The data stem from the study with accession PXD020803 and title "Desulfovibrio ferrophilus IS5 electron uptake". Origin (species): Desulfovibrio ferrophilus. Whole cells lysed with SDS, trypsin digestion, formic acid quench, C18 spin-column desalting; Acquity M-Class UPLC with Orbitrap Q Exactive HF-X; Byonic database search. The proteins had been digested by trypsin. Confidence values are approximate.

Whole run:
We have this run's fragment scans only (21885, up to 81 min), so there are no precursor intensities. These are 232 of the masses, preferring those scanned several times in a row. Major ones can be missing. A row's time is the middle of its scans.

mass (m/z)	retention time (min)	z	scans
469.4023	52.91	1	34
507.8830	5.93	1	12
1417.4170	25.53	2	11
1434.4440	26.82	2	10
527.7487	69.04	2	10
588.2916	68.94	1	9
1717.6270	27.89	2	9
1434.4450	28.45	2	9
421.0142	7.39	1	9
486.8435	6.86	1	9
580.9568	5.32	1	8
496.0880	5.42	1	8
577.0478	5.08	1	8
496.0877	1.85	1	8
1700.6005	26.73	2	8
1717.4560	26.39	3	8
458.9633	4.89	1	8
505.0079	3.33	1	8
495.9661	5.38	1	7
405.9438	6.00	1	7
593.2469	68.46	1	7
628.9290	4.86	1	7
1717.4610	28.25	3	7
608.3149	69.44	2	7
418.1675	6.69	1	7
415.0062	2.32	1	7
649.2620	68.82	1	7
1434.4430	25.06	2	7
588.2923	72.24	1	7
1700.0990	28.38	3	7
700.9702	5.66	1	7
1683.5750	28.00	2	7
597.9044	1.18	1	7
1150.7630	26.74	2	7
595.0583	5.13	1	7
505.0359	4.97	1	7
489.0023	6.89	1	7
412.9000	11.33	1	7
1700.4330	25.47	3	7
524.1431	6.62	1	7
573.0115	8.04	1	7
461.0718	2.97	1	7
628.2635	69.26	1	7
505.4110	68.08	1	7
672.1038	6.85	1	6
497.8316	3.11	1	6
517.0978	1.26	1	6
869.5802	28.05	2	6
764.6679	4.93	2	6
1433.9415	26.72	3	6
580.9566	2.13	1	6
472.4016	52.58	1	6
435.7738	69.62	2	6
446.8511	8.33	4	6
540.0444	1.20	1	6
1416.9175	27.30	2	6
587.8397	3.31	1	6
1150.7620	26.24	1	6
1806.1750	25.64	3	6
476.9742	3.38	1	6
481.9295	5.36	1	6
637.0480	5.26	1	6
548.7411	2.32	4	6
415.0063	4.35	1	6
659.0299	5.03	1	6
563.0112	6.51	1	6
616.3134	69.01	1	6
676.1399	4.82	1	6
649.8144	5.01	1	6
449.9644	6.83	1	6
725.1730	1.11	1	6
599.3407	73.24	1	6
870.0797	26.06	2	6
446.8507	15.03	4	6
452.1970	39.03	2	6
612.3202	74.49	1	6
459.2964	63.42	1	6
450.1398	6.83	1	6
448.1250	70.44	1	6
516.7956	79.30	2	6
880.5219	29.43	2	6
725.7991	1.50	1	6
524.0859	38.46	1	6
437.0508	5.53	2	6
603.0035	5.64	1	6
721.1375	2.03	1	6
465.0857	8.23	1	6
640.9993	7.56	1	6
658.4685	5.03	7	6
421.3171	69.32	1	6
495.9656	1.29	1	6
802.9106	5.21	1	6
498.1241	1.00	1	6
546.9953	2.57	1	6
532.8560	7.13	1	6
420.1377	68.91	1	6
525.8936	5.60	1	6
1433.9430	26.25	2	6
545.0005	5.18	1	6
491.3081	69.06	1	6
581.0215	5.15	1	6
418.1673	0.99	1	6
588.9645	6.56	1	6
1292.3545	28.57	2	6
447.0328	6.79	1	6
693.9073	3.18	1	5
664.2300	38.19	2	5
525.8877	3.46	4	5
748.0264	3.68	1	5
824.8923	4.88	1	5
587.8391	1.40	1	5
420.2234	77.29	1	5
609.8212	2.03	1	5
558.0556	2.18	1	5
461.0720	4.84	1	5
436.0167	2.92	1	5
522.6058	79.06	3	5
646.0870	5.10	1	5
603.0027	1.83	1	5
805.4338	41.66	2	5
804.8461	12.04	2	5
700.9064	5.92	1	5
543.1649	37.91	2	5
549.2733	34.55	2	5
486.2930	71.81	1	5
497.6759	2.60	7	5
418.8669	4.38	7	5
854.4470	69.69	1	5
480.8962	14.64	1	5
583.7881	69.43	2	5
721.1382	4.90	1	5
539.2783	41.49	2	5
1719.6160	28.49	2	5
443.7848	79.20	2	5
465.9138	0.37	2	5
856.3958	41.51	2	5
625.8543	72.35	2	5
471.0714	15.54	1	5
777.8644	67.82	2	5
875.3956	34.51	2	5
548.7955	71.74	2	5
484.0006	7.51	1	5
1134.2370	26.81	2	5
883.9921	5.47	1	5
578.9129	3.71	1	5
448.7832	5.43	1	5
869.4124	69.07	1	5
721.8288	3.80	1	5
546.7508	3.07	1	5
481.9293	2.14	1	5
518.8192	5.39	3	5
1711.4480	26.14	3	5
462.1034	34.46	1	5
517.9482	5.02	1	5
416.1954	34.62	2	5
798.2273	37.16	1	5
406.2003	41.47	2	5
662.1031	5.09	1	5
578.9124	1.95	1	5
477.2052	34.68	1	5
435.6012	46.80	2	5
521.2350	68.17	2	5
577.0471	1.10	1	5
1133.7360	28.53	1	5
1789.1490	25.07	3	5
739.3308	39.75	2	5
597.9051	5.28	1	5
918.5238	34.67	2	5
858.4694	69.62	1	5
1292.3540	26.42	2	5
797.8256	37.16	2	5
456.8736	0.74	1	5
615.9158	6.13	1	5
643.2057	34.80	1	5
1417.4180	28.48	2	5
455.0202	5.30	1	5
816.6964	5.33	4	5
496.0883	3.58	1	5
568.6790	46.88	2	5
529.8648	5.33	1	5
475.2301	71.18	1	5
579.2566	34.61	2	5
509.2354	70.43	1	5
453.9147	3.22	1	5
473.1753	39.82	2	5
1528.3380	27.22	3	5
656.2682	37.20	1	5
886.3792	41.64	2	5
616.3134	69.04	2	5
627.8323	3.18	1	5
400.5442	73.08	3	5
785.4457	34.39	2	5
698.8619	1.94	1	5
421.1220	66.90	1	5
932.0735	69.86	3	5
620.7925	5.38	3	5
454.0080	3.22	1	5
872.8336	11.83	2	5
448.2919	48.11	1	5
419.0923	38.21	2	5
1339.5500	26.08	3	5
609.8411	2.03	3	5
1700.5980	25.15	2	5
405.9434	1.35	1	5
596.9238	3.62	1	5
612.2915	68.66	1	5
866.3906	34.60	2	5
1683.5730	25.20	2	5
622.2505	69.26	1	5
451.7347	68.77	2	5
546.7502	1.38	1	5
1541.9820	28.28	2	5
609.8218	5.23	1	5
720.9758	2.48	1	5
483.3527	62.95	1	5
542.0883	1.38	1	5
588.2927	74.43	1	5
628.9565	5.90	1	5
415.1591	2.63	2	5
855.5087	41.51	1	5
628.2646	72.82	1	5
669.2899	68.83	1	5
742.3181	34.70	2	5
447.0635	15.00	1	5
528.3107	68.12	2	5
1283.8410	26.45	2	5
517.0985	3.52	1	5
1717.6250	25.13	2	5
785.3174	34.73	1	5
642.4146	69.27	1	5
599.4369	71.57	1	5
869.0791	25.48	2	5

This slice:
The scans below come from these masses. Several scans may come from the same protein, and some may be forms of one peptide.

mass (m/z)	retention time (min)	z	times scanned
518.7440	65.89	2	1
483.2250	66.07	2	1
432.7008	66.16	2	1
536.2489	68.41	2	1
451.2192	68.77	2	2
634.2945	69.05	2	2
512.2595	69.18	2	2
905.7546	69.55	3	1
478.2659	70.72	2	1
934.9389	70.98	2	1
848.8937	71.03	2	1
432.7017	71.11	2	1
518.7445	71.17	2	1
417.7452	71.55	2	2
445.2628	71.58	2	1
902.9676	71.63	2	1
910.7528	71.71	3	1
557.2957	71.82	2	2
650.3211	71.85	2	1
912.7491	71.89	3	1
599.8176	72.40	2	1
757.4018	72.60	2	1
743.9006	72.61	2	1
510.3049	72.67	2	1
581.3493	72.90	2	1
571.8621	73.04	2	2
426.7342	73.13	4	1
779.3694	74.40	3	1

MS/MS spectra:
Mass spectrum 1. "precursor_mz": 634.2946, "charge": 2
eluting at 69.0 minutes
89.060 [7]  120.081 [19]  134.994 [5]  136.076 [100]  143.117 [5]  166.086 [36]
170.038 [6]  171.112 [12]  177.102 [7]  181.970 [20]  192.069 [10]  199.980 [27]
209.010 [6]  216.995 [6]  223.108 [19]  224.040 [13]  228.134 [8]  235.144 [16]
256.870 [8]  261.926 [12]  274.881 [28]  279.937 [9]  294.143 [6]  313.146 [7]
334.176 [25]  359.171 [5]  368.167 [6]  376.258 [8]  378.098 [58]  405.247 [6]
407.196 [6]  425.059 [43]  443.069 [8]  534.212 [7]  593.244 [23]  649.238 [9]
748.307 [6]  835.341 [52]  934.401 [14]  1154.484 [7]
Proposed peptide: LGYVSVDRDED
Assignment confidence: 0.99
Protein: Porin (DFE_1517, A0A2Z6AYH9)
Labelled peaks:
89.060 [7][none]  120.081 [19][none]  134.994 [5][none]  136.076 [100][immonium Y]  143.117 [5][a(2)]  166.086 [36][none]
170.038 [6][none]  171.112 [12][b(2)]  177.102 [7][none]  181.970 [20][none]  192.069 [10][none]  199.980 [27][none]
209.010 [6][none]  216.995 [6][none]  223.108 [19][none]  224.040 [13][none]  228.134 [8][none]  235.144 [16][none]
256.870 [8][none]  261.926 [12][none]  274.881 [28][none]  279.937 [9][none]  294.143 [6][none]  313.146 [7][none]
334.176 [25][b(3)]  359.171 [5][none]  368.167 [6][none]  376.258 [8][none]  378.098 [58][none]  405.247 [6][none]
407.196 [6][none]  425.059 [43][none]  443.069 [8][none]  534.212 [7][y(4)]  593.244 [23][none]  649.238 [9][y(5)]
748.307 [6][y(6)]  835.341 [52][y(7)]  934.401 [14][y(8)]  1154.484 [7][y(10)]

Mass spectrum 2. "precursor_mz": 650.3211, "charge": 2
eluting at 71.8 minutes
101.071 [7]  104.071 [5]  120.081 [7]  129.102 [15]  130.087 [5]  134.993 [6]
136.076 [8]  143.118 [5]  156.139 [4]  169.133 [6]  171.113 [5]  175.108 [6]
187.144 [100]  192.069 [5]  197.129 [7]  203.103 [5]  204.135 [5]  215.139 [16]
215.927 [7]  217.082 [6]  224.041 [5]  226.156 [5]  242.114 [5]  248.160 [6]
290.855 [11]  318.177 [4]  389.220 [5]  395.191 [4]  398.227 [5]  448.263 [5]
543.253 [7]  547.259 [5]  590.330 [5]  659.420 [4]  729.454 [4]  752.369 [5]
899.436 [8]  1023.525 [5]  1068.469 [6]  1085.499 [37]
Proposed peptide: TIGEFYRDNGK
Assignment confidence: 0.99
Protein: ATP synthase subunit alpha (atpA, A0A2Z6B2K2)
Labelled peaks:
101.071 [7][none]  104.071 [5][none]  120.081 [7][immonium F]  129.102 [15][y(1)-H2O]  130.087 [5][y(1)-NH3]  134.993 [6][none]
136.076 [8][immonium Y]  143.118 [5][int. IG-CO]  156.139 [4][none]  169.133 [6][none]  171.113 [5][int. IG]  175.108 [6][none]
187.144 [100][a(2)]  192.069 [5][none]  197.129 [7][b(2)-H2O]  203.103 [5][none]  204.135 [5][y(2)]  215.139 [16][b(2)]
215.927 [7][none]  217.082 [6][none]  224.041 [5][none]  226.156 [5][none]  242.114 [5][none]  248.160 [6][none]
290.855 [11][none]  318.177 [4][y(3)]  389.220 [5][none]  395.191 [4][none]  398.227 [5][none]  448.263 [5][none]
543.253 [7][y(9)²⁺]  547.259 [5][none]  590.330 [5][none]  659.420 [4][none]  729.454 [4][none]  752.369 [5][y(6)]
899.436 [8][y(7)]  1023.525 [5][none]  1068.469 [6][y(9)-NH3]  1085.499 [37][y(9)]

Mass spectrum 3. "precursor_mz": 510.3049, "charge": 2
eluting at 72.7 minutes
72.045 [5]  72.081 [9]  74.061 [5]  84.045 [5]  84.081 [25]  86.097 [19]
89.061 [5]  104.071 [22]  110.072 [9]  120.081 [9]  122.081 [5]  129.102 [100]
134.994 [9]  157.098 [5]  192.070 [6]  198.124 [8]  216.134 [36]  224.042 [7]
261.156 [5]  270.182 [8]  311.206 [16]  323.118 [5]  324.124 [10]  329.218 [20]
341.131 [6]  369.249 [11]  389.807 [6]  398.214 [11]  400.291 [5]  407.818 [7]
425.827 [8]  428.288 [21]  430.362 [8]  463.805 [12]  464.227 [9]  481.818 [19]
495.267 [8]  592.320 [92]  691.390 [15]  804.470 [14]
Proposed peptide: SKLVPPHGGK
Assignment confidence: 0.99
Protein: sulfate adenylyltransferase (DFE_2054, A0A2Z6B005)
Labelled peaks:
72.045 [5][none]  72.081 [9][immonium V]  74.061 [5][none]  84.045 [5][none]  84.081 [25][immonium K-NH3]  86.097 [19][immonium L/I]
89.061 [5][none]  104.071 [22][none]  110.072 [9][immonium H]  120.081 [9][none]  122.081 [5][none]  129.102 [100][y(1)-H2O]
134.994 [9][none]  157.098 [5][none]  192.070 [6][none]  198.124 [8][b(2)-H2O]  216.134 [36][b(2)]  224.042 [7][none]
261.156 [5][y(3)]  270.182 [8][none]  311.206 [16][b(3)-H2O]  323.118 [5][none]  324.124 [10][none]  329.218 [20][b(3)]
341.131 [6][none]  369.249 [11][none]  389.807 [6][none]  398.214 [11][y(4)]  400.291 [5][a(4)]  407.818 [7][none]
425.827 [8][none]  428.288 [21][b(4)]  430.362 [8][none]  463.805 [12][none]  464.227 [9][none]  481.818 [19][none]
495.267 [8][y(5)]  592.320 [92][y(6)]  691.390 [15][y(7)]  804.470 [14][y(8)]

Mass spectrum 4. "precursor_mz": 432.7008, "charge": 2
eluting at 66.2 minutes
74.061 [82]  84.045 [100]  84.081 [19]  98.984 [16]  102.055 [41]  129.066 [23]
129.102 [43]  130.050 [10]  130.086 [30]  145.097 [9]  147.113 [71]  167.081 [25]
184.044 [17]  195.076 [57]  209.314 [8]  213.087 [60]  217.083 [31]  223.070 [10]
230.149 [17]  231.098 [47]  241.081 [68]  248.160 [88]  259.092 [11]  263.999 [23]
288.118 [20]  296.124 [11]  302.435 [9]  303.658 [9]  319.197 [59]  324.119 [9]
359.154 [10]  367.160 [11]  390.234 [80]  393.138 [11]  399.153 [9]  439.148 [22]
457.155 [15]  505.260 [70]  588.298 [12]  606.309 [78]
Proposed peptide: EETDAATK
Assignment confidence: 0.99
Protein: Porin (DFE_1517, A0A2Z6AYH9)
Labelled peaks:
74.061 [82][immonium T]  84.045 [100][immonium E-H2O]  84.081 [19][immonium K-NH3]  98.984 [16][none]  102.055 [41][a(1)]  129.066 [23][none]
129.102 [43][y(1)-H2O]  130.050 [10][none]  130.086 [30][y(1)-NH3]  145.097 [9][none]  147.113 [71][y(1)]  167.081 [25][none]
184.044 [17][none]  195.076 [57][none]  209.314 [8][none]  213.087 [60][none]  217.083 [31][int. TD]  223.070 [10][none]
230.149 [17][y(2)-H2O]  231.098 [47][a(2)]  241.081 [68][b(2)-H2O]  248.160 [88][y(2)]  259.092 [11][b(2)]  263.999 [23][none]
288.118 [20][int. TDA]  296.124 [11][none]  302.435 [9][none]  303.658 [9][y(6)²⁺]  319.197 [59][y(3)]  324.119 [9][none]
359.154 [10][int. TDAA]  367.160 [11][none]  390.234 [80][y(4)]  393.138 [11][none]  399.153 [9][none]  439.148 [22][none]
457.155 [15][b(4)-H2O]  505.260 [70][y(5)]  588.298 [12][y(6)-H2O]  606.309 [78][y(6)]

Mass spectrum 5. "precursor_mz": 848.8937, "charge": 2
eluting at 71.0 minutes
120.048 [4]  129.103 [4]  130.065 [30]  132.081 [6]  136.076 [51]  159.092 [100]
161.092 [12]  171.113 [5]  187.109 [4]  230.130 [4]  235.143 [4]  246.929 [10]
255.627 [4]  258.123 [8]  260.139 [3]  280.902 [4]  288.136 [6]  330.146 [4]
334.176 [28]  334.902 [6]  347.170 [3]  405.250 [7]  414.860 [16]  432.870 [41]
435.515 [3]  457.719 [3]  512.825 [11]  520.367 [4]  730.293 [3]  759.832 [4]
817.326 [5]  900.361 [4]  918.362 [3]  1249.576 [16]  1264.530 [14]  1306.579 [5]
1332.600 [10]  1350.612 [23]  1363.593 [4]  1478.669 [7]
Compared with scan 1, this peptide measures about 429.20 Da heavier. The peaks in common include that scan's b(2) and b(3). Shifted by that mass: that scan's y(7) to 1264.530 (y(11) here), y(8) to 1363.593 (y(12) here).
Proposed peptide: LGYVSVDRDEDTWAA
Assignment confidence: 0.80
Protein: Porin (DFE_1517, A0A2Z6AYH9), if the peptide is right
Labelled peaks:
120.048 [4][none]  129.103 [4][none]  130.065 [30][none]  132.081 [6][none]  136.076 [51][immonium Y]  159.092 [100][immonium W]
161.092 [12][y(2)]  171.113 [5][b(2)]  187.109 [4][int. VS]  230.130 [4][int. WA-CO]  235.143 [4][none]  246.929 [10][none]
255.627 [4][none]  258.123 [8][int. WA]  260.139 [3][int. TW-CO]  280.902 [4][none]  288.136 [6][int. TW]  330.146 [4][none]
334.176 [28][b(3)]  334.902 [6][none]  347.170 [3][y(3)]  405.250 [7][none]  414.860 [16][none]  432.870 [41][none]
435.515 [3][none]  457.719 [3][none]  512.825 [11][none]  520.367 [4][none]  730.293 [3][none]  759.832 [4][b(13)-H2O²⁺]
817.326 [5][none]  900.361 [4][none]  918.362 [3][none]  1249.576 [16][b(11)]  1264.530 [14][y(11)]  1306.579 [5][none]
1332.600 [10][b(12)-H2O]  1350.612 [23][b(12)]  1363.593 [4][y(12)]  1478.669 [7][none]

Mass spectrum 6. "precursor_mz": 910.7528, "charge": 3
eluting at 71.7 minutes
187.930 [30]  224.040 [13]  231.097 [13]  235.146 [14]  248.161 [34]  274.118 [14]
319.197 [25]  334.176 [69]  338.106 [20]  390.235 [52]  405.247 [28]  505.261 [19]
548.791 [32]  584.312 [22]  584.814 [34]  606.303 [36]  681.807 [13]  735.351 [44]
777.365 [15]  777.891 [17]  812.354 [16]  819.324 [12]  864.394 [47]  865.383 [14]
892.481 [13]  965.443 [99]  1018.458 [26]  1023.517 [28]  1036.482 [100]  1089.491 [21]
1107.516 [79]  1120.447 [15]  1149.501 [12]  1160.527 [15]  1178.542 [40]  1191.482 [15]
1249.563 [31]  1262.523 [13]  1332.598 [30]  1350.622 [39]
Compared with scan 4, this peptide measures about 1865.85 Da heavier. The peaks in common include that scan's y(2), y(3), y(4), y(5) and y(6).
Proposed peptide: LGYVSVDRDEDTW[Oxidation]AAATEETDAATK
Assignment confidence: 0.90
Protein: Porin (DFE_1517, A0A2Z6AYH9)
Labelled peaks:
187.930 [30][none]  224.040 [13][none]  231.097 [13][int. TE]  235.146 [14][none]  248.161 [34][y(2)]  274.118 [14][int. W[Oxidation]A]
319.197 [25][y(3)]  334.176 [69][b(3)]  338.106 [20][none]  390.235 [52][y(4)]  405.247 [28][none]  505.261 [19][y(5)]
548.791 [32][none]  584.312 [22][none]  584.814 [34][none]  606.303 [36][y(6)]  681.807 [13][y(13)-H2O²⁺]  735.351 [44][y(7)]
777.365 [15][none]  777.891 [17][none]  812.354 [16][none]  819.324 [12][none]  864.394 [47][y(8)]  865.383 [14][none]
892.481 [13][none]  965.443 [99][y(9)]  1018.458 [26][y(10)-H2O]  1023.517 [28][none]  1036.482 [100][y(10)]  1089.491 [21][y(11)-H2O]
1107.516 [79][y(11)]  1120.447 [15][none]  1149.501 [12][y(21)²⁺]  1160.527 [15][y(12)-H2O]  1178.542 [40][y(12)]  1191.482 [15][none]
1249.563 [31][b(11)]  1262.523 [13][none]  1332.598 [30][b(12)-H2O]  1350.622 [39][b(12)]

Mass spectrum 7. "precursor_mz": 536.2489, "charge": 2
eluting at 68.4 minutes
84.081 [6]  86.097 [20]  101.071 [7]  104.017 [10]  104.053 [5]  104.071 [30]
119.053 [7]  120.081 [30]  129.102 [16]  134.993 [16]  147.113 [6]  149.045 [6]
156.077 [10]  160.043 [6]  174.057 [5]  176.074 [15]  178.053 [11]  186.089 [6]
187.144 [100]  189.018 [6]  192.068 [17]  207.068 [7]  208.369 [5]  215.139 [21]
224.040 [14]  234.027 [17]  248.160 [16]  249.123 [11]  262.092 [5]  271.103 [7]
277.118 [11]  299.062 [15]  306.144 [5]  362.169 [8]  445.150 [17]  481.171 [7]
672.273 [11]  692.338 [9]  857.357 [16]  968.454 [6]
Proposed peptide: TLGQNIC[+71.0371]DH
Assignment confidence: 0.80
Protein: Iron-sulfur cluster carrier protein (DFE_0693, A0A2Z6AVY6), if the peptide is right
Labelled peaks:
84.081 [6][none]  86.097 [20][immonium L/I]  101.071 [7][immonium Q]  104.017 [10][none]  104.053 [5][none]  104.071 [30][none]
119.053 [7][none]  120.081 [30][none]  129.102 [16][none]  134.993 [16][none]  147.113 [6][none]  149.045 [6][none]
156.077 [10][y(1)]  160.043 [6][none]  174.057 [5][none]  176.074 [15][none]  178.053 [11][none]  186.089 [6][none]
187.144 [100][a(2)]  189.018 [6][none]  192.068 [17][none]  207.068 [7][none]  208.369 [5][none]  215.139 [21][b(2)]
224.040 [14][none]  234.027 [17][none]  248.160 [16][none]  249.123 [11][none]  262.092 [5][none]  271.103 [7][y(2)]
277.118 [11][none]  299.062 [15][none]  306.144 [5][none]  362.169 [8][none]  445.150 [17][y(3)]  481.171 [7][none]
672.273 [11][y(5)]  692.338 [9][none]  857.357 [16][y(7)]  968.454 [6][none]

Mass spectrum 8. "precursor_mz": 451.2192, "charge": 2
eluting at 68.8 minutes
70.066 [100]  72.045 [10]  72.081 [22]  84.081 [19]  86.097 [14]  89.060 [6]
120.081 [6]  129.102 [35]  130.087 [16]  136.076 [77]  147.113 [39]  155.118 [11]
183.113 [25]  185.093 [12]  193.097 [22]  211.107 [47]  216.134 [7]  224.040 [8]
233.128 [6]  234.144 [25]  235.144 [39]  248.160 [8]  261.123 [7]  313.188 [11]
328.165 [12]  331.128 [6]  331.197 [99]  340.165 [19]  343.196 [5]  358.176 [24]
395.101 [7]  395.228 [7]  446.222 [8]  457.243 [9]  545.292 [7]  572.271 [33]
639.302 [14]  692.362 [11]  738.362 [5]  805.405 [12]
Proposed peptide: YVEDFTK
Assignment confidence: 0.85
Protein: Glycolate oxidase, subunit GlcD (DFE_3291, A0A2Z6B3D4)
Labelled peaks:
70.066 [100][none]  72.045 [10][none]  72.081 [22][immonium V]  84.081 [19][immonium K-NH3]  86.097 [14][none]  89.060 [6][none]
120.081 [6][immonium F]  129.102 [35][y(1)-H2O]  130.087 [16][y(1)-NH3]  136.076 [77][immonium Y]  147.113 [39][y(1)]  155.118 [11][none]
183.113 [25][none]  185.093 [12][none]  193.097 [22][none]  211.107 [47][none]  216.134 [7][none]  224.040 [8][none]
233.128 [6][none]  234.144 [25][none]  235.144 [39][a(2)]  248.160 [8][y(2)]  261.123 [7][none]  313.188 [11][none]
328.165 [12][none]  331.128 [6][none]  331.197 [99][none]  340.165 [19][none]  343.196 [5][none]  358.176 [24][none]
395.101 [7][none]  395.228 [7][y(3)]  446.222 [8][none]  457.243 [9][none]  545.292 [7][none]  572.271 [33][none]
639.302 [14][y(5)]  692.362 [11][none]  738.362 [5][y(6)]  805.405 [12][none]

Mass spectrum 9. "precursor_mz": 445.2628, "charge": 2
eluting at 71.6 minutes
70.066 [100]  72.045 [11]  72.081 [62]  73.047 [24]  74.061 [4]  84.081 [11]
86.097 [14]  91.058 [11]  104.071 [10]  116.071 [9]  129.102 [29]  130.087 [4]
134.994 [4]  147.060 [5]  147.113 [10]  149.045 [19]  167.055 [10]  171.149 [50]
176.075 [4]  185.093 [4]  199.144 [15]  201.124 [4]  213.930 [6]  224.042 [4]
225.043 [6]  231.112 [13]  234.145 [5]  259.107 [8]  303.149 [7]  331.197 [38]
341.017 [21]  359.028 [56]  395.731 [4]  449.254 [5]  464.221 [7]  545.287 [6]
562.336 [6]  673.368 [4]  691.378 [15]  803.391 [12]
Proposed peptide: VVELC[+71.0371]KK
Assignment confidence: 0.90
Protein: Glycolate oxidase, subunit GlcD (DFE_3291, A0A2Z6B3D4)
Labelled peaks:
70.066 [100][none]  72.045 [11][none]  72.081 [62][immonium V]  73.047 [24][none]  74.061 [4][none]  84.081 [11][immonium K-NH3]
86.097 [14][immonium L/I]  91.058 [11][none]  104.071 [10][none]  116.071 [9][none]  129.102 [29][y(1)-H2O]  130.087 [4][y(1)-NH3]
134.994 [4][none]  147.060 [5][none]  147.113 [10][y(1)]  149.045 [19][none]  167.055 [10][none]  171.149 [50][a(2)]
176.075 [4][none]  185.093 [4][none]  199.144 [15][b(2)]  201.124 [4][none]  213.930 [6][none]  224.042 [4][none]
225.043 [6][none]  231.112 [13][none]  234.145 [5][none]  259.107 [8][none]  303.149 [7][none]  331.197 [38][none]
341.017 [21][none]  359.028 [56][none]  395.731 [4][y(6)²⁺]  449.254 [5][y(3)]  464.221 [7][none]  545.287 [6][none]
562.336 [6][y(4)]  673.368 [4][y(5)-H2O]  691.378 [15][y(5)]  803.391 [12][none]

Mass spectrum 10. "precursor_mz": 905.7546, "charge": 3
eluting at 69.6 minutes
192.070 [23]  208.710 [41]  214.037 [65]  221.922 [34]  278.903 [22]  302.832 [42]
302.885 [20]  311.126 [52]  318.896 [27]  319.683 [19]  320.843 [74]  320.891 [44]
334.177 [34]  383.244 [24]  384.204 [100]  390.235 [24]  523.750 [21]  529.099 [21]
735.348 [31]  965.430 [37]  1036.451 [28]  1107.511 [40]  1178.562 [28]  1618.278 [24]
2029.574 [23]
Proposed peptide: LGYVSVDRDEDTWAAATEETDAATK isolated at M+1
Assignment confidence: 0.90
Protein: Porin (DFE_1517, A0A2Z6AYH9)
Labelled peaks:
192.070 [23][none]  208.710 [41][none]  214.037 [65][none]  221.922 [34][none]  278.903 [22][none]  302.832 [42][none]
302.885 [20][none]  311.126 [52][none]  318.896 [27][none]  319.683 [19][none]  320.843 [74][none]  320.891 [44][none]
334.177 [34][b(3)]  383.244 [24][none]  384.204 [100][none]  390.235 [24][y(4)]  523.750 [21][none]  529.099 [21][none]
735.348 [31][y(7)]  965.430 [37][y(9)]  1036.451 [28][none]  1107.511 [40][y(11)]  1178.562 [28][y(12)]  1618.278 [24][none]
2029.574 [23][none]

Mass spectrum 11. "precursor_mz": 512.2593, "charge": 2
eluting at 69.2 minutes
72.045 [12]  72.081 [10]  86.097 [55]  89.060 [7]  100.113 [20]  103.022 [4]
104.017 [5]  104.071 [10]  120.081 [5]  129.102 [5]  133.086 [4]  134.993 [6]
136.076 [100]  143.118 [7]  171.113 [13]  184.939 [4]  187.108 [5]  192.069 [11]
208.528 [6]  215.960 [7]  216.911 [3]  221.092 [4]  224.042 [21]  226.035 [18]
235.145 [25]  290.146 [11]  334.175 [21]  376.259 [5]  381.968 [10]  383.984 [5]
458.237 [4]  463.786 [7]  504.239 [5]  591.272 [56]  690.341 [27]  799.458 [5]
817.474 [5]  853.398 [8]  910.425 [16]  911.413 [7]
Relative to scan 1, this peptide measures about 244.07 Da lighter. Shared peaks include that scan's b(2) and b(3). Shifted by that mass: scan 1's y(4) to 290.146 (y(2) here), y(6) to 504.239 (y(4) here), y(7) to 591.272 (y(5) here), y(8) to 690.341 (y(6) here), y(10) to 910.425 (y(8) here).
Proposed peptide: LGYVSVDRD
Assignment confidence: 0.99
Protein: Porin (DFE_1517, A0A2Z6AYH9)
Labelled peaks:
72.045 [12][none]  72.081 [10][immonium V]  86.097 [55][immonium L/I]  89.060 [7][none]  100.113 [20][none]  103.022 [4][none]
104.017 [5][none]  104.071 [10][none]  120.081 [5][none]  129.102 [5][none]  133.086 [4][none]  134.993 [6][none]
136.076 [100][immonium Y]  143.118 [7][a(2)]  171.113 [13][b(2)]  184.939 [4][none]  187.108 [5][int. VS]  192.069 [11][none]
208.528 [6][none]  215.960 [7][none]  216.911 [3][none]  221.092 [4][int. GY]  224.042 [21][none]  226.035 [18][none]
235.145 [25][none]  290.146 [11][y(2)]  334.175 [21][b(3)]  376.259 [5][none]  381.968 [10][none]  383.984 [5][none]
458.237 [4][int. SVDR]  463.786 [7][none]  504.239 [5][y(4)]  591.272 [56][y(5)]  690.341 [27][y(6)]  799.458 [5][none]
817.474 [5][none]  853.398 [8][y(7)]  910.425 [16][y(8)]  911.413 [7][none]

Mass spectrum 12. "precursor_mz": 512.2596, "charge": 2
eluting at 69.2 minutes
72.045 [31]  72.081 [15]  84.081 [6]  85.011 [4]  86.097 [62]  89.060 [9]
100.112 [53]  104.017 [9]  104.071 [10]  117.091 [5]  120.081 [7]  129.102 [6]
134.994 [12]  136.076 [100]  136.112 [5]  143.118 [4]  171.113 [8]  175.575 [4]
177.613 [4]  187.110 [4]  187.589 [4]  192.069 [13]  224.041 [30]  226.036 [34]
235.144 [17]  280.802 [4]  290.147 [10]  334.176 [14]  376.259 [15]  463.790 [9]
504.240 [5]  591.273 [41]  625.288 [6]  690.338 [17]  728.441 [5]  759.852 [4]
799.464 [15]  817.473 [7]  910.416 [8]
Same precursor as scan 11 and at about the same time. The peaks in common include that scan's b(2), b(3), y(2), y(4), y(5), y(6) and y(8).
Proposed peptide: LGYVSVDRD
Assignment confidence: 0.99
Protein: Porin (DFE_1517, A0A2Z6AYH9)
Labelled peaks:
72.045 [31][none]  72.081 [15][immonium V]  84.081 [6][none]  85.011 [4][none]  86.097 [62][immonium L/I]  89.060 [9][none]
100.112 [53][none]  104.017 [9][none]  104.071 [10][none]  117.091 [5][none]  120.081 [7][none]  129.102 [6][none]
134.994 [12][none]  136.076 [100][immonium Y]  136.112 [5][none]  143.118 [4][a(2)]  171.113 [8][b(2)]  175.575 [4][none]
177.613 [4][none]  187.110 [4][none]  187.589 [4][none]  192.069 [13][none]  224.041 [30][none]  226.036 [34][none]
235.144 [17][none]  280.802 [4][none]  290.147 [10][y(2)]  334.176 [14][b(3)]  376.259 [15][none]  463.790 [9][none]
504.240 [5][y(4)]  591.273 [41][y(5)]  625.288 [6][none]  690.338 [17][y(6)]  728.441 [5][none]  759.852 [4][none]
799.464 [15][none]  817.473 [7][none]  910.416 [8][y(8)]

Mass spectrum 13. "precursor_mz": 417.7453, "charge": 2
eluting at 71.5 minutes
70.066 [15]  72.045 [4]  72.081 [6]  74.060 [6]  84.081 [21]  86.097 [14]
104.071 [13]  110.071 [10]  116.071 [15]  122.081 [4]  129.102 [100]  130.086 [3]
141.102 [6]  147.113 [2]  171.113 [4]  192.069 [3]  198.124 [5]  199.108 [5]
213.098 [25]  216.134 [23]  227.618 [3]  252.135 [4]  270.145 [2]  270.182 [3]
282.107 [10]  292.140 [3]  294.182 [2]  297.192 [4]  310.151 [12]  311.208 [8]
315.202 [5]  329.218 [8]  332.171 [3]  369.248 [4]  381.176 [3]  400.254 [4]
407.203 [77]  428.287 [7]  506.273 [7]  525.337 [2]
Compared with scan 3, this peptide measures about 185.12 Da lighter. Shared peaks include scan 3's b(2), b(3) and b(4). Moved by the same mass: that scan's y(4) to 213.098 (y(2) here), y(5) to 310.151 (y(3) here), y(6) to 407.203 (y(4) here), y(7) to 506.273 (y(5) here).
Proposed peptide: SKLVPPHG
Assignment confidence: 0.99
Protein: sulfate adenylyltransferase (DFE_2054, A0A2Z6B005)
Labelled peaks:
70.066 [15][immonium P]  72.045 [4][none]  72.081 [6][immonium V]  74.060 [6][none]  84.081 [21][immonium K-NH3]  86.097 [14][immonium L/I]
104.071 [13][none]  110.071 [10][immonium H]  116.071 [15][none]  122.081 [4][none]  129.102 [100][none]  130.086 [3][none]
141.102 [6][none]  147.113 [2][none]  171.113 [4][none]  192.069 [3][none]  198.124 [5][b(2)-H2O]  199.108 [5][b(2)-NH3]
213.098 [25][y(2)]  216.134 [23][b(2)]  227.618 [3][none]  252.135 [4][none]  270.145 [2][none]  270.182 [3][none]
282.107 [10][none]  292.140 [3][y(3)-H2O]  294.182 [2][int. VPP]  297.192 [4][none]  310.151 [12][y(3)]  311.208 [8][b(3)-H2O]
315.202 [5][none]  329.218 [8][b(3)]  332.171 [3][int. PPH]  369.248 [4][none]  381.176 [3][none]  400.254 [4][none]
407.203 [77][y(4)]  428.287 [7][b(4)]  506.273 [7][y(5)]  525.337 [2][b(5)]

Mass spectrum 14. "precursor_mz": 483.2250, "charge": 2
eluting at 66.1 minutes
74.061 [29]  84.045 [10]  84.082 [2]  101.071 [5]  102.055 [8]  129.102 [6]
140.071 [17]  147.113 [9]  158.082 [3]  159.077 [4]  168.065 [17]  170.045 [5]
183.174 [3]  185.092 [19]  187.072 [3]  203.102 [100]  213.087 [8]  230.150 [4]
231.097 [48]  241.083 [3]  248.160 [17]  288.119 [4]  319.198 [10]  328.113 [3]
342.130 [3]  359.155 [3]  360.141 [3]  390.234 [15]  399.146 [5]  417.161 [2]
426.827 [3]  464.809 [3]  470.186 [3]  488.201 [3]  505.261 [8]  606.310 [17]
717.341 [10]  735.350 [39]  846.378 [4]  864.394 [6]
Relative to scan 4, this peptide measures about 101.05 Da heavier. The peaks in common include that scan's y(1), y(2), y(3), y(4), y(5) and y(6). Shifted by that mass: scan 4's b(2) to 360.141 (b(3) here).
Proposed peptide: TEETDAATK
Assignment confidence: 0.99
Protein: Porin (DFE_1517, A0A2Z6AYH9)
Labelled peaks:
74.061 [29][a(1)]  84.045 [10][immonium E-H2O]  84.082 [2][immonium K-NH3]  101.071 [5][none]  102.055 [8][immonium E]  129.102 [6][y(1)-H2O]
140.071 [17][none]  147.113 [9][y(1)]  158.082 [3][none]  159.077 [4][int. DA-CO]  168.065 [17][none]  170.045 [5][none]
183.174 [3][none]  185.092 [19][none]  187.072 [3][int. DA]  203.102 [100][a(2)]  213.087 [8][b(2)-H2O]  230.150 [4][y(2)-H2O]
231.097 [48][b(2)]  241.083 [3][none]  248.160 [17][y(2)]  288.119 [4][int. TDA]  319.198 [10][y(3)]  328.113 [3][none]
342.130 [3][b(3)-H2O]  359.155 [3][int. TDAA]  360.141 [3][b(3)]  390.234 [15][y(4)]  399.146 [5][none]  417.161 [2][int. ETDA]
426.827 [3][none]  464.809 [3][none]  470.186 [3][none]  488.201 [3][none]  505.261 [8][y(5)]  606.310 [17][y(6)]
717.341 [10][y(7)-H2O]  735.350 [39][y(7)]  846.378 [4][y(8)-H2O]  864.394 [6][y(8)]

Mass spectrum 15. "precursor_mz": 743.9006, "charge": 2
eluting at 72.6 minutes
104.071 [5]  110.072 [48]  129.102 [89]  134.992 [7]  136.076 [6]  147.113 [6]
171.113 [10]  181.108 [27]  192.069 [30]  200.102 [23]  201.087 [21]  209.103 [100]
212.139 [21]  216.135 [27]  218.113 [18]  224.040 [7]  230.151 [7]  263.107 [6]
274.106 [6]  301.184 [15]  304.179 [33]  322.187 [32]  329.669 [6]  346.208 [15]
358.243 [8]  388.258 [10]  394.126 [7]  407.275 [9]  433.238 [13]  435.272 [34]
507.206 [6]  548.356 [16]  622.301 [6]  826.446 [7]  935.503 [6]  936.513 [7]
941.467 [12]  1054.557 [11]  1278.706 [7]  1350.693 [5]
Proposed peptide: HALIIYDDLSKQA
Assignment confidence: 0.99
Protein: ATP synthase subunit alpha (atpA, A0A2Z6B2K2)
Labelled peaks:
104.071 [5][none]  110.072 [48][immonium H]  129.102 [89][none]  134.992 [7][none]  136.076 [6][immonium Y]  147.113 [6][none]
171.113 [10][none]  181.108 [27][a(2)]  192.069 [30][none]  200.102 [23][y(2)-H2O]  201.087 [21][y(2)-NH3]  209.103 [100][b(2)]
212.139 [21][none]  216.135 [27][int. SK]  218.113 [18][y(2)]  224.040 [7][none]  230.151 [7][none]  263.107 [6][none]
274.106 [6][none]  301.184 [15][none]  304.179 [33][b(3)-H2O]  322.187 [32][b(3)]  329.669 [6][none]  346.208 [15][y(3)]
358.243 [8][none]  388.258 [10][none]  394.126 [7][int. YDD]  407.275 [9][a(4)]  433.238 [13][y(4)]  435.272 [34][b(4)]
507.206 [6][int. IYDD]  548.356 [16][b(5)]  622.301 [6][none]  826.446 [7][b(7)]  935.503 [6][none]  936.513 [7][none]
941.467 [12][b(8)]  1054.557 [11][b(9)]  1278.706 [7][y(11)]  1350.693 [5][none]

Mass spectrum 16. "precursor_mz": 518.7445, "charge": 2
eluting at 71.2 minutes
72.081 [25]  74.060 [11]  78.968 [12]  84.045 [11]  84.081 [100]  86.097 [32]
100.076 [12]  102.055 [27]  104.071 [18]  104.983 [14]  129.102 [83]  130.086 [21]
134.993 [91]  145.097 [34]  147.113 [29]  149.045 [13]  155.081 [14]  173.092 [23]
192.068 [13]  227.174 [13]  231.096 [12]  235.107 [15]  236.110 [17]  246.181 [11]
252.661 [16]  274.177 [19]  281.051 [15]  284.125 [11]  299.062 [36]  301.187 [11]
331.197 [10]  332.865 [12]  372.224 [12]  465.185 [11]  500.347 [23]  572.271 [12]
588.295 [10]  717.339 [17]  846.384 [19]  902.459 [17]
Proposed peptide: ATEETDAATK
Assignment confidence: 0.60
Protein: Porin (DFE_1517, A0A2Z6AYH9), if the peptide is right
Labelled peaks:
72.081 [25][none]  74.060 [11][immonium T]  78.968 [12][none]  84.045 [11][immonium E-H2O]  84.081 [100][immonium K-NH3]  86.097 [32][none]
100.076 [12][none]  102.055 [27][immonium E]  104.071 [18][none]  104.983 [14][none]  129.102 [83][y(1)-H2O]  130.086 [21][y(1)-NH3]
134.993 [91][none]  145.097 [34][a(2)]  147.113 [29][y(1)]  149.045 [13][none]  155.081 [14][b(2)-H2O]  173.092 [23][b(2)]
192.068 [13][none]  227.174 [13][none]  231.096 [12][none]  235.107 [15][none]  236.110 [17][none]  246.181 [11][none]
252.661 [16][none]  274.177 [19][none]  281.051 [15][none]  284.125 [11][b(3)-H2O]  299.062 [36][none]  301.187 [11][y(3)-H2O]
331.197 [10][none]  332.865 [12][none]  372.224 [12][y(4)-H2O]  465.185 [11][none]  500.347 [23][none]  572.271 [12][none]
588.295 [10][y(6)-H2O]  717.339 [17][y(7)-H2O]  846.384 [19][y(8)-H2O]  902.459 [17][none]

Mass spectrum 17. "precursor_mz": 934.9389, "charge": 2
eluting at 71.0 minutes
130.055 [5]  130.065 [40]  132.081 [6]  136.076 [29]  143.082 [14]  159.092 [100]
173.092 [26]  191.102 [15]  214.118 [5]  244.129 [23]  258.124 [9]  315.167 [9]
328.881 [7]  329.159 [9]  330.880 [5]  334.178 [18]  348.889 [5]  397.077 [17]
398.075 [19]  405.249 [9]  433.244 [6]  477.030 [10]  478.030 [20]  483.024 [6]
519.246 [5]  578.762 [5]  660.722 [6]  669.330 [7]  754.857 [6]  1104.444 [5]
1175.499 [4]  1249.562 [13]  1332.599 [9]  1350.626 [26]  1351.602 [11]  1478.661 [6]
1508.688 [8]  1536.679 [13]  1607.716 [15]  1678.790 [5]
Against scan 6, this peptide measures about 861.37 Da lighter. Recurring here: that scan's b(3), b(11) and b(12).
Proposed peptide: LGYVSVDRDEDTWAAAT
Assignment confidence: 0.90
Protein: Porin (DFE_1517, A0A2Z6AYH9)
Labelled peaks:
130.055 [5][none]  130.065 [40][none]  132.081 [6][none]  136.076 [29][immonium Y]  143.082 [14][int. AA]  159.092 [100][immonium W]
173.092 [26][y(2)-H2O]  191.102 [15][y(2)]  214.118 [5][int. AAA]  244.129 [23][y(3)-H2O]  258.124 [9][int. WA]  315.167 [9][y(4)-H2O]
328.881 [7][none]  329.159 [9][int. WAA]  330.880 [5][none]  334.178 [18][b(3)]  348.889 [5][none]  397.077 [17][none]
398.075 [19][none]  405.249 [9][a(4)]  433.244 [6][b(4)]  477.030 [10][none]  478.030 [20][none]  483.024 [6][none]
519.246 [5][y(5)]  578.762 [5][none]  660.722 [6][none]  669.330 [7][none]  754.857 [6][none]  1104.444 [5][none]
1175.499 [4][none]  1249.562 [13][b(11)]  1332.599 [9][b(12)-H2O]  1350.626 [26][b(12)]  1351.602 [11][none]  1478.661 [6][none]
1508.688 [8][none]  1536.679 [13][b(13)]  1607.716 [15][b(14)]  1678.790 [5][b(15)]

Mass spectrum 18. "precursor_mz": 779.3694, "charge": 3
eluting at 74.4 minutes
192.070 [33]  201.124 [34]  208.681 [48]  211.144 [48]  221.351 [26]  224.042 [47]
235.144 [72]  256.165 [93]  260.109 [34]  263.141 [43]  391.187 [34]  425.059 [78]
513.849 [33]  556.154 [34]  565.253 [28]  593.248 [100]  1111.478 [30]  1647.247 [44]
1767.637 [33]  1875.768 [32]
Proposed peptide: unknown

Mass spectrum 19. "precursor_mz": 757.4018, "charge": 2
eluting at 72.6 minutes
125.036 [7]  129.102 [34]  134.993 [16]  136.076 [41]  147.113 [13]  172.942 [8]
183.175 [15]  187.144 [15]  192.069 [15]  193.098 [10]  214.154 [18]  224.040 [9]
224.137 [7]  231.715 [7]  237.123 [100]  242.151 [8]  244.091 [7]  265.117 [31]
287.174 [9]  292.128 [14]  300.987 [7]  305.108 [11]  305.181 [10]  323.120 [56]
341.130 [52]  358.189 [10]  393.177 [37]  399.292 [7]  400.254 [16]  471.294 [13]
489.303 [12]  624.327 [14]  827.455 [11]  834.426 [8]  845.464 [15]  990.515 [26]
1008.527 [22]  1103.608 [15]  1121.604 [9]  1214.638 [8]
Proposed peptide: TYQLYENLALSAK
Assignment confidence: 0.99
Protein: Porin (DFE_1517, A0A2Z6AYH9)
Labelled peaks:
125.036 [7][none]  129.102 [34][y(1)-H2O]  134.993 [16][none]  136.076 [41][immonium Y]  147.113 [13][y(1)]  172.942 [8][none]
183.175 [15][none]  187.144 [15][none]  192.069 [15][none]  193.098 [10][none]  214.154 [18][int. QL-CO]  224.040 [9][none]
224.137 [7][none]  231.715 [7][none]  237.123 [100][a(2)]  242.151 [8][int. QL]  244.091 [7][int. EN]  265.117 [31][b(2)]
287.174 [9][y(3)-H2O]  292.128 [14][int. YQ]  300.987 [7][none]  305.108 [11][none]  305.181 [10][y(3)]  323.120 [56][none]
341.130 [52][none]  358.189 [10][none]  393.177 [37][b(3)]  399.292 [7][none]  400.254 [16][y(4)-H2O]  471.294 [13][y(5)-H2O]
489.303 [12][y(5)]  624.327 [14][none]  827.455 [11][y(8)-H2O]  834.426 [8][none]  845.464 [15][y(8)]  990.515 [26][y(9)-H2O]
1008.527 [22][y(9)]  1103.608 [15][y(10)-H2O]  1121.604 [9][y(10)]  1214.638 [8][none]

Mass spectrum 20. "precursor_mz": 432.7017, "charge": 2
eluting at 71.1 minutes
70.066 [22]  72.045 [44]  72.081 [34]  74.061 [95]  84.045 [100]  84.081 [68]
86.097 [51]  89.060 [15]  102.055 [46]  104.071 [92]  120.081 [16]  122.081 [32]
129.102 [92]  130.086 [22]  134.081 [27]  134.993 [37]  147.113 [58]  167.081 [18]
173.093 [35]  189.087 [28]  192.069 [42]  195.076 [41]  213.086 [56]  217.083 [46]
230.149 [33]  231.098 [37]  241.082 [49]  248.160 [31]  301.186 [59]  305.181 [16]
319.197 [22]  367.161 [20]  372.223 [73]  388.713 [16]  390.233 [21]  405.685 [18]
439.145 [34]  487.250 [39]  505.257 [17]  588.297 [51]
The same precursor as scan 4, but 5 min later. Recurring here: scan 4's y(1), y(2), y(3), y(4) and y(5).
Proposed peptide: EETDAATK
Assignment confidence: 0.99
Protein: Porin (DFE_1517, A0A2Z6AYH9)
Labelled peaks:
70.066 [22][none]  72.045 [44][none]  72.081 [34][none]  74.061 [95][immonium T]  84.045 [100][immonium E-H2O]  84.081 [68][immonium K-NH3]
86.097 [51][none]  89.060 [15][none]  102.055 [46][a(1)]  104.071 [92][none]  120.081 [16][none]  122.081 [32][none]
129.102 [92][y(1)-H2O]  130.086 [22][y(1)-NH3]  134.081 [27][none]  134.993 [37][none]  147.113 [58][y(1)]  167.081 [18][none]
173.093 [35][none]  189.087 [28][none]  192.069 [42][none]  195.076 [41][none]  213.086 [56][none]  217.083 [46][none]
230.149 [33][y(2)-H2O]  231.098 [37][a(2)]  241.082 [49][b(2)-H2O]  248.160 [31][y(2)]  301.186 [59][y(3)-H2O]  305.181 [16][none]
319.197 [22][y(3)]  367.161 [20][none]  372.223 [73][y(4)-H2O]  388.713 [16][none]  390.233 [21][y(4)]  405.685 [18][none]
439.145 [34][none]  487.250 [39][y(5)-H2O]  505.257 [17][y(5)]  588.297 [51][y(6)-H2O]

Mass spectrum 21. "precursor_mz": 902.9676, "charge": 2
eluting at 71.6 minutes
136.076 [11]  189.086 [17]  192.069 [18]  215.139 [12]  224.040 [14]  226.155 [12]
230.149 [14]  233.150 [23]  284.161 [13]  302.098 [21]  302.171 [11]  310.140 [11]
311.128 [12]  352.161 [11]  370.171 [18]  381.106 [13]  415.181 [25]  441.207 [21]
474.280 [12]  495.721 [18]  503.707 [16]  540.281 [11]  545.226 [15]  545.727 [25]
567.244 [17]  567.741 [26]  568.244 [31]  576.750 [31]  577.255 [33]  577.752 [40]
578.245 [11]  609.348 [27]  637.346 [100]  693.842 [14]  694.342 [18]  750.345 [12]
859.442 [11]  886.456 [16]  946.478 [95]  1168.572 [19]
Proposed peptide: RGLFYPPDPGSQAVSTL
Assignment confidence: 0.90
Protein: Glycolate oxidase, subunit GlcD (DFE_3291, A0A2Z6B3D4)
Labelled peaks:
136.076 [11][immonium Y]  189.086 [17][none]  192.069 [18][none]  215.139 [12][y(2)-H2O]  224.040 [14][none]  226.155 [12][none]
230.149 [14][none]  233.150 [23][y(2)]  284.161 [13][none]  302.098 [21][none]  302.171 [11][y(3)-H2O]  310.140 [11][int. PPD]
311.128 [12][none]  352.161 [11][none]  370.171 [18][int. PGSQ]  381.106 [13][none]  415.181 [25][none]  441.207 [21][int. PGSQA]
474.280 [12][b(4)]  495.721 [18][none]  503.707 [16][none]  540.281 [11][none]  545.226 [15][none]  545.727 [25][none]
567.244 [17][none]  567.741 [26][none]  568.244 [31][none]  576.750 [31][none]  577.255 [33][none]  577.752 [40][none]
578.245 [11][none]  609.348 [27][a(5)]  637.346 [100][b(5)]  693.842 [14][b(13)²⁺]  694.342 [18][b(13)²⁺ M+1]  750.345 [12][none]
859.442 [11][y(9)]  886.456 [16][none]  946.478 [95][b(8)]  1168.572 [19][y(12)]

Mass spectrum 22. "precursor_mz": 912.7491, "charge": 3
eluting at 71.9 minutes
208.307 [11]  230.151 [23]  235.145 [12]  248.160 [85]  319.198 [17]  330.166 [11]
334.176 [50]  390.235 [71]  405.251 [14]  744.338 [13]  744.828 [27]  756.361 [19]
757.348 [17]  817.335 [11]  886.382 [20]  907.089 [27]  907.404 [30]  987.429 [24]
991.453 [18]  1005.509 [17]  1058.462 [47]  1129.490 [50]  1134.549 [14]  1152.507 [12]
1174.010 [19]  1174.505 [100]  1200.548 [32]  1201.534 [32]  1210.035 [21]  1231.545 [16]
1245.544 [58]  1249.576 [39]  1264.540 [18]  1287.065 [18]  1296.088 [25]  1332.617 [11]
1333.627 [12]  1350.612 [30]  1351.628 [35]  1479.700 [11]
Relative to scan 6, this peptide measures about 5.99 Da heavier. Shared peaks include that scan's b(3), b(11), b(12), y(2), y(3) and y(4). Moved by the same mass, divided by the ion's charge: that scan's y(21)²⁺ to 1152.507.
Proposed peptide: LGYVSVDRDEDTWAAATEETDAATK and a sodium ion in place of a proton (+21.982 Da), position not fixed by the fragments
Assignment confidence: 0.90
Protein: Porin (DFE_1517, A0A2Z6AYH9)
Labelled peaks:
208.307 [11][none]  230.151 [23][y(2)-H2O]  235.145 [12][none]  248.160 [85][y(2)]  319.198 [17][y(3)]  330.166 [11][none]
334.176 [50][b(3)]  390.235 [71][y(4)]  405.251 [14][none]  744.338 [13][y(14)²⁺]  744.828 [27][none]  756.361 [19][none]
757.348 [17][y(7)]  817.335 [11][none]  886.382 [20][y(8)]  907.089 [27][precursor-NH3³⁺]  907.404 [30][none]  987.429 [24][y(9)]
991.453 [18][none]  1005.509 [17][b(9)]  1058.462 [47][y(10)]  1129.490 [50][y(11)]  1134.549 [14][b(10)]  1152.507 [12][y(21)²⁺]
1174.010 [19][b(21)²⁺]  1174.505 [100][none]  1200.548 [32][y(12)]  1201.534 [32][none]  1210.035 [21][none]  1231.545 [16][b(11)-H2O]
1245.544 [58][none]  1249.576 [39][b(11)]  1264.540 [18][none]  1287.065 [18][b(24)-NH3²⁺]  1296.088 [25][none]  1332.617 [11][b(12)-H2O]
1333.627 [12][b(12)-H2O M+1]  1350.612 [30][b(12)]  1351.628 [35][none]  1479.700 [11][none]

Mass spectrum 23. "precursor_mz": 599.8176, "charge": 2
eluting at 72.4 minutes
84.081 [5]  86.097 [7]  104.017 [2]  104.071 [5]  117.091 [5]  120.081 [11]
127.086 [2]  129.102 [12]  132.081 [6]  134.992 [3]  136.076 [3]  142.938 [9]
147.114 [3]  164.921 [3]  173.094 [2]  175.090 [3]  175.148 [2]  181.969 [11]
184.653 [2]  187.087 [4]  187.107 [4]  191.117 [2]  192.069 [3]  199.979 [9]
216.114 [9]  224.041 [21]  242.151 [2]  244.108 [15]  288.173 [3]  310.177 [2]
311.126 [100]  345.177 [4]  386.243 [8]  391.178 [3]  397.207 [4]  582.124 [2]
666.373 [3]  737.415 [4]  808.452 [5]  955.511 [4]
Proposed peptide: GWFAAGIVSYK
Assignment confidence: 0.99
Protein: Porin (DFE_1517, A0A2Z6AYH9)
Labelled peaks:
84.081 [5][immonium K-NH3]  86.097 [7][immonium L/I]  104.017 [2][none]  104.071 [5][none]  117.091 [5][none]  120.081 [11][immonium F]
127.086 [2][none]  129.102 [12][y(1)-H2O]  132.081 [6][none]  134.992 [3][none]  136.076 [3][immonium Y]  142.938 [9][none]
147.114 [3][y(1)]  164.921 [3][none]  173.094 [2][none]  175.090 [3][none]  175.148 [2][none]  181.969 [11][none]
184.653 [2][none]  187.087 [4][none]  187.107 [4][none]  191.117 [2][none]  192.069 [3][none]  199.979 [9][none]
216.114 [9][a(2)]  224.041 [21][none]  242.151 [2][int. AGI]  244.108 [15][b(2)]  288.173 [3][none]  310.177 [2][y(2)]
311.126 [100][none]  345.177 [4][none]  386.243 [8][none]  391.178 [3][b(3)]  397.207 [4][y(3)]  582.124 [2][none]
666.373 [3][y(6)]  737.415 [4][y(7)]  808.452 [5][y(8)]  955.511 [4][y(9)]

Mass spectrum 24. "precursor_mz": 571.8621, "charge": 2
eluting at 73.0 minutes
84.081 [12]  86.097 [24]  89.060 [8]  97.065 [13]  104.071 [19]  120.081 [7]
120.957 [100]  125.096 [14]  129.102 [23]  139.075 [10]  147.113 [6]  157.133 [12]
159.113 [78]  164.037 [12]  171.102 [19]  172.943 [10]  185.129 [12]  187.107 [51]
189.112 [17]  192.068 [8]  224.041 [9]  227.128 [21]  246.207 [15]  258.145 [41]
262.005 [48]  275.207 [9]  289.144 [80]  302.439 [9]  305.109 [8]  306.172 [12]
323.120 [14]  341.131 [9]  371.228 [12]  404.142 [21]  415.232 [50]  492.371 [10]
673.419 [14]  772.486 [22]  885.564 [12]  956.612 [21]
Proposed peptide: SVALVADVLKK
Assignment confidence: 0.99
Protein: ATP synthase subunit alpha (atpA, A0A2Z6B2K2)
Labelled peaks:
84.081 [12][immonium K-NH3]  86.097 [24][immonium L/I]  89.060 [8][none]  97.065 [13][none]  104.071 [19][none]  120.081 [7][none]
120.957 [100][none]  125.096 [14][none]  129.102 [23][y(1)-H2O]  139.075 [10][none]  147.113 [6][y(1)]  157.133 [12][none]
159.113 [78][a(2)]  164.037 [12][none]  171.102 [19][none]  172.943 [10][none]  185.129 [12][none]  187.107 [51][b(2)]
189.112 [17][none]  192.068 [8][none]  224.041 [9][none]  227.128 [21][none]  246.207 [15][none]  258.145 [41][b(3)]
262.005 [48][none]  275.207 [9][y(2)]  289.144 [80][none]  302.439 [9][none]  305.109 [8][none]  306.172 [12][none]
323.120 [14][none]  341.131 [9][none]  371.228 [12][b(4)]  404.142 [21][none]  415.232 [50][none]  492.371 [10][none]
673.419 [14][y(6)]  772.486 [22][y(7)]  885.564 [12][y(8)]  956.612 [21][y(9)]

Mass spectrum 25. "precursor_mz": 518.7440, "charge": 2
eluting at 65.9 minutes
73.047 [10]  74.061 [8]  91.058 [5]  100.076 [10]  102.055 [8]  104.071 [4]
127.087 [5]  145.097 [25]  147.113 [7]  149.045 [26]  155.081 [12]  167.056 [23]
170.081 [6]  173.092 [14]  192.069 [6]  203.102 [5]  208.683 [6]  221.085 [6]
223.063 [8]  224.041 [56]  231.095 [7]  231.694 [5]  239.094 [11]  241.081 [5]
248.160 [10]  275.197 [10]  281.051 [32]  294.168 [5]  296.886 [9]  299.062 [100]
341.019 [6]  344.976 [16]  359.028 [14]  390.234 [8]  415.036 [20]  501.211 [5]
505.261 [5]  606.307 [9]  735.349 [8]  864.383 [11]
Against scan 14, this peptide measures about 71.04 Da heavier. Shared peaks include scan 14's y(1), y(2), y(4), y(5), y(6), y(7) and y(8).
Proposed peptide: ATEETDAATK
Assignment confidence: 0.99
Protein: Porin (DFE_1517, A0A2Z6AYH9)
Labelled peaks:
73.047 [10][none]  74.061 [8][immonium T]  91.058 [5][none]  100.076 [10][none]  102.055 [8][immonium E]  104.071 [4][none]
127.087 [5][none]  145.097 [25][a(2)]  147.113 [7][y(1)]  149.045 [26][none]  155.081 [12][b(2)-H2O]  167.056 [23][none]
170.081 [6][none]  173.092 [14][b(2)]  192.069 [6][none]  203.102 [5][none]  208.683 [6][none]  221.085 [6][none]
223.063 [8][none]  224.041 [56][none]  231.095 [7][none]  231.694 [5][none]  239.094 [11][none]  241.081 [5][none]
248.160 [10][y(2)]  275.197 [10][none]  281.051 [32][none]  294.168 [5][none]  296.886 [9][none]  299.062 [100][none]
341.019 [6][none]  344.976 [16][none]  359.028 [14][none]  390.234 [8][y(4)]  415.036 [20][none]  501.211 [5][none]
505.261 [5][y(5)]  606.307 [9][y(6)]  735.349 [8][y(7)]  864.383 [11][y(8)]

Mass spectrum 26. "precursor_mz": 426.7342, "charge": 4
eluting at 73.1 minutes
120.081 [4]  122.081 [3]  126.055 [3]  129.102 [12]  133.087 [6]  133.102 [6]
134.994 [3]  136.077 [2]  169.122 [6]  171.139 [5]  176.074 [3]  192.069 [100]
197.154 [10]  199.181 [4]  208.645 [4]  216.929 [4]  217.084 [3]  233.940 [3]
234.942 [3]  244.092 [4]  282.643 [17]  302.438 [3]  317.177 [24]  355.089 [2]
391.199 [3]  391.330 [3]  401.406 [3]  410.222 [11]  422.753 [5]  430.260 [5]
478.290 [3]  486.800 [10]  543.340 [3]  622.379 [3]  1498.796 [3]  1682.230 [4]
Proposed peptide: NESEGTIILSRERAK isolated at M+1
Assignment confidence: 0.90
Protein: Small ribosomal subunit protein bS1 (rpsA, A0A2Z6B373)
Labelled peaks:
120.081 [4][none]  122.081 [3][none]  126.055 [3][none]  129.102 [12][y(1)-H2O]  133.087 [6][none]  133.102 [6][none]
134.994 [3][none]  136.077 [2][none]  169.122 [6][none]  171.139 [5][none]  176.074 [3][none]  192.069 [100][none]
197.154 [10][none]  199.181 [4][none]  208.645 [4][none]  216.929 [4][none]  217.084 [3][none]  233.940 [3][none]
234.942 [3][none]  244.092 [4][b(2)]  282.643 [17][none]  302.438 [3][none]  317.177 [24][none]  355.089 [2][none]
391.199 [3][none]  391.330 [3][none]  401.406 [3][none]  410.222 [11][none]  422.753 [5][none]  430.260 [5][y(7)²⁺]
478.290 [3][y(8)-NH3²⁺]  486.800 [10][y(8)²⁺]  543.340 [3][y(9)²⁺]  622.379 [3][y(11)²⁺]  1498.796 [3][none]  1682.230 [4][none]

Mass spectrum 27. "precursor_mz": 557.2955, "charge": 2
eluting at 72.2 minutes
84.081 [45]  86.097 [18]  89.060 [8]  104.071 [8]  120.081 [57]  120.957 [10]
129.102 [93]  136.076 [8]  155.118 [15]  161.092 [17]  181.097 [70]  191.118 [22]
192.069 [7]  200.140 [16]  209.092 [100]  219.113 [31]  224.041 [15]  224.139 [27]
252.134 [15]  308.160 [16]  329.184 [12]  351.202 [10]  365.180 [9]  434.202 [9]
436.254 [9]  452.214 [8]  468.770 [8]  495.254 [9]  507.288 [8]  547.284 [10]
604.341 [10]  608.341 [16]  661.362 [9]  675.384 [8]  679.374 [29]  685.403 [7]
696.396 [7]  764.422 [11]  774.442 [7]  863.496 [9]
Proposed peptide: no confident match

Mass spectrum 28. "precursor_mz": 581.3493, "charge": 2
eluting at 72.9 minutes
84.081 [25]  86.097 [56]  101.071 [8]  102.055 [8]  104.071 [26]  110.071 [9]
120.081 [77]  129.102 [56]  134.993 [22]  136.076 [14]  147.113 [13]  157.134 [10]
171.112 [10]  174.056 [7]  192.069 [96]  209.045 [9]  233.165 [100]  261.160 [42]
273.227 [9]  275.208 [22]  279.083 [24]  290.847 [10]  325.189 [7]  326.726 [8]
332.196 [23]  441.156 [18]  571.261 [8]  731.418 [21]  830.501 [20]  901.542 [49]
Proposed peptide: FLAVEIVDKK
Assignment confidence: 0.99
Protein: DNA-directed RNA polymerase subunit beta (rpoB, A0A2Z6AV46)
Labelled peaks:
84.081 [25][immonium K-NH3]  86.097 [56][immonium L/I]  101.071 [8][none]  102.055 [8][immonium E]  104.071 [26][none]  110.071 [9][none]
120.081 [77][immonium F]  129.102 [56][y(1)-H2O]  134.993 [22][none]  136.076 [14][none]  147.113 [13][y(1)]  157.134 [10][none]
171.112 [10][int. AV]  174.056 [7][none]  192.069 [96][none]  209.045 [9][none]  233.165 [100][a(2)]  261.160 [42][b(2)]
273.227 [9][none]  275.208 [22][y(2)]  279.083 [24][none]  290.847 [10][none]  325.189 [7][none]  326.726 [8][none]
332.196 [23][b(3)]  441.156 [18][none]  571.261 [8][none]  731.418 [21][none]  830.501 [20][y(7)]  901.542 [49][y(8)]

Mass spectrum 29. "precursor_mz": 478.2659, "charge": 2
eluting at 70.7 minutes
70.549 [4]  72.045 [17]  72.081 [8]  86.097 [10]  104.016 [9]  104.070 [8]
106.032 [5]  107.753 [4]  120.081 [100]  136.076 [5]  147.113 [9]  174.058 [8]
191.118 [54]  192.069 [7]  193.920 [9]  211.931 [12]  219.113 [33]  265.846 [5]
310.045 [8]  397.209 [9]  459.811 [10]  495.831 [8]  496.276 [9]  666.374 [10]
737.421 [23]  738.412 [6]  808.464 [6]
Compared with scan 23, the neutral mass is about 243.10 Da lighter. Recurring here: scan 23's y(1), y(3), y(7) and y(8).
Proposed peptide: FAAGIVSYK
Assignment confidence: 0.99
Protein: Porin (DFE_1517, A0A2Z6AYH9)
Labelled peaks:
70.549 [4][none]  72.045 [17][none]  72.081 [8][immonium V]  86.097 [10][immonium L/I]  104.016 [9][none]  104.070 [8][none]
106.032 [5][none]  107.753 [4][none]  120.081 [100][immonium F]  136.076 [5][immonium Y]  147.113 [9][y(1)]  174.058 [8][none]
191.118 [54][a(2)]  192.069 [7][none]  193.920 [9][none]  211.931 [12][none]  219.113 [33][b(2)]  265.846 [5][none]
310.045 [8][none]  397.209 [9][y(3)]  459.811 [10][none]  495.831 [8][none]  496.276 [9][y(4)]  666.374 [10][none]
737.421 [23][y(7)]  738.412 [6][none]  808.464 [6][y(8)]

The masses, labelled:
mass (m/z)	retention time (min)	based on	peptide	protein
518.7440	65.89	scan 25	ATEETDAATK	Porin (A0A2Z6AYH9)
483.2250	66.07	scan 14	TEETDAATK	Porin (A0A2Z6AYH9)
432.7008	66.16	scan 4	EETDAATK	Porin (A0A2Z6AYH9)
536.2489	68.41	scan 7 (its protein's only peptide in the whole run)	TLGQNIC[+71.0371]DH (uncertain)	Iron-sulfur cluster carrier protein (A0A2Z6AVY6), if the peptide is right (rests on one peptide)
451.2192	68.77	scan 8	YVEDFTK	Glycolate oxidase, subunit GlcD (A0A2Z6B3D4)
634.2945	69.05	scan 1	LGYVSVDRDED	Porin (A0A2Z6AYH9)
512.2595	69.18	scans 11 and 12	LGYVSVDRD	Porin (A0A2Z6AYH9)
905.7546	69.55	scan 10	LGYVSVDRDEDTWAAATEETDAATK isolated at M+1	Porin (A0A2Z6AYH9)
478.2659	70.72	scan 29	FAAGIVSYK	Porin (A0A2Z6AYH9)
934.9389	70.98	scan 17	LGYVSVDRDEDTWAAAT	Porin (A0A2Z6AYH9)
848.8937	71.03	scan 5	LGYVSVDRDEDTWAA (uncertain)	Porin (A0A2Z6AYH9), if the peptide is right
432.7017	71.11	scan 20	EETDAATK	Porin (A0A2Z6AYH9)
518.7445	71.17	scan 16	ATEETDAATK (uncertain)	Porin (A0A2Z6AYH9), if the peptide is right
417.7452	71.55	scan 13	SKLVPPHG	sulfate adenylyltransferase (A0A2Z6B005)
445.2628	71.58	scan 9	VVELC[+71.0371]KK	Glycolate oxidase, subunit GlcD (A0A2Z6B3D4)
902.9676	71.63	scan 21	RGLFYPPDPGSQAVSTL	Glycolate oxidase, subunit GlcD (A0A2Z6B3D4)
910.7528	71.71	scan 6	LGYVSVDRDEDTW[Oxidation]AAATEETDAATK	Porin (A0A2Z6AYH9)
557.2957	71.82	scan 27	no label	-
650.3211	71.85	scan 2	TIGEFYRDNGK	atpA
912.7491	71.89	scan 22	LGYVSVDRDEDTWAAATEETDAATK, carrying a sodium ion in place of a proton (+21.982 Da) at an undetermined site	Porin (A0A2Z6AYH9)
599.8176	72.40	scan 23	GWFAAGIVSYK	Porin (A0A2Z6AYH9)
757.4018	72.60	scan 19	TYQLYENLALSAK	Porin (A0A2Z6AYH9)
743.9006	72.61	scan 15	HALIIYDDLSKQA	atpA
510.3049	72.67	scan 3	SKLVPPHGGK	sulfate adenylyltransferase (A0A2Z6B005)
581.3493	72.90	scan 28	FLAVEIVDKK	rpoB
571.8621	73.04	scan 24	SVALVADVLKK	atpA
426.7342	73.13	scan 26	NESEGTIILSRERAK isolated at M+1	rpsA
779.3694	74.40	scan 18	no label	-

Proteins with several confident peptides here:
- Scans 1, 4, 6, 10, 11, 12, 14, 17, 19, 20, 22, 23, 25 and 29: 10 peptides of Porin (DFE_1517, A0A2Z6AYH9). These scans cover residues 270-280 and 394-431 of its 440 residues. Scans 5 and 16 may belong here too.
- Scans 2, 15 and 24: 3 peptides of ATP synthase subunit alpha (atpA, A0A2Z6B2K2). These scans cover residues 204-214 and 244-267 of its 502 residues.
- Scans 3 and 13: 2 peptides of sulfate adenylyltransferase (DFE_2054, A0A2Z6B005). These scans cover residues 2-11 of its 421 residues.
- Scans 8, 9 and 21: 3 peptides of Glycolate oxidase, subunit GlcD (DFE_3291, A0A2Z6B3D4). These scans cover residues 125-141, 260-266 and 295-301 of its 460 residues.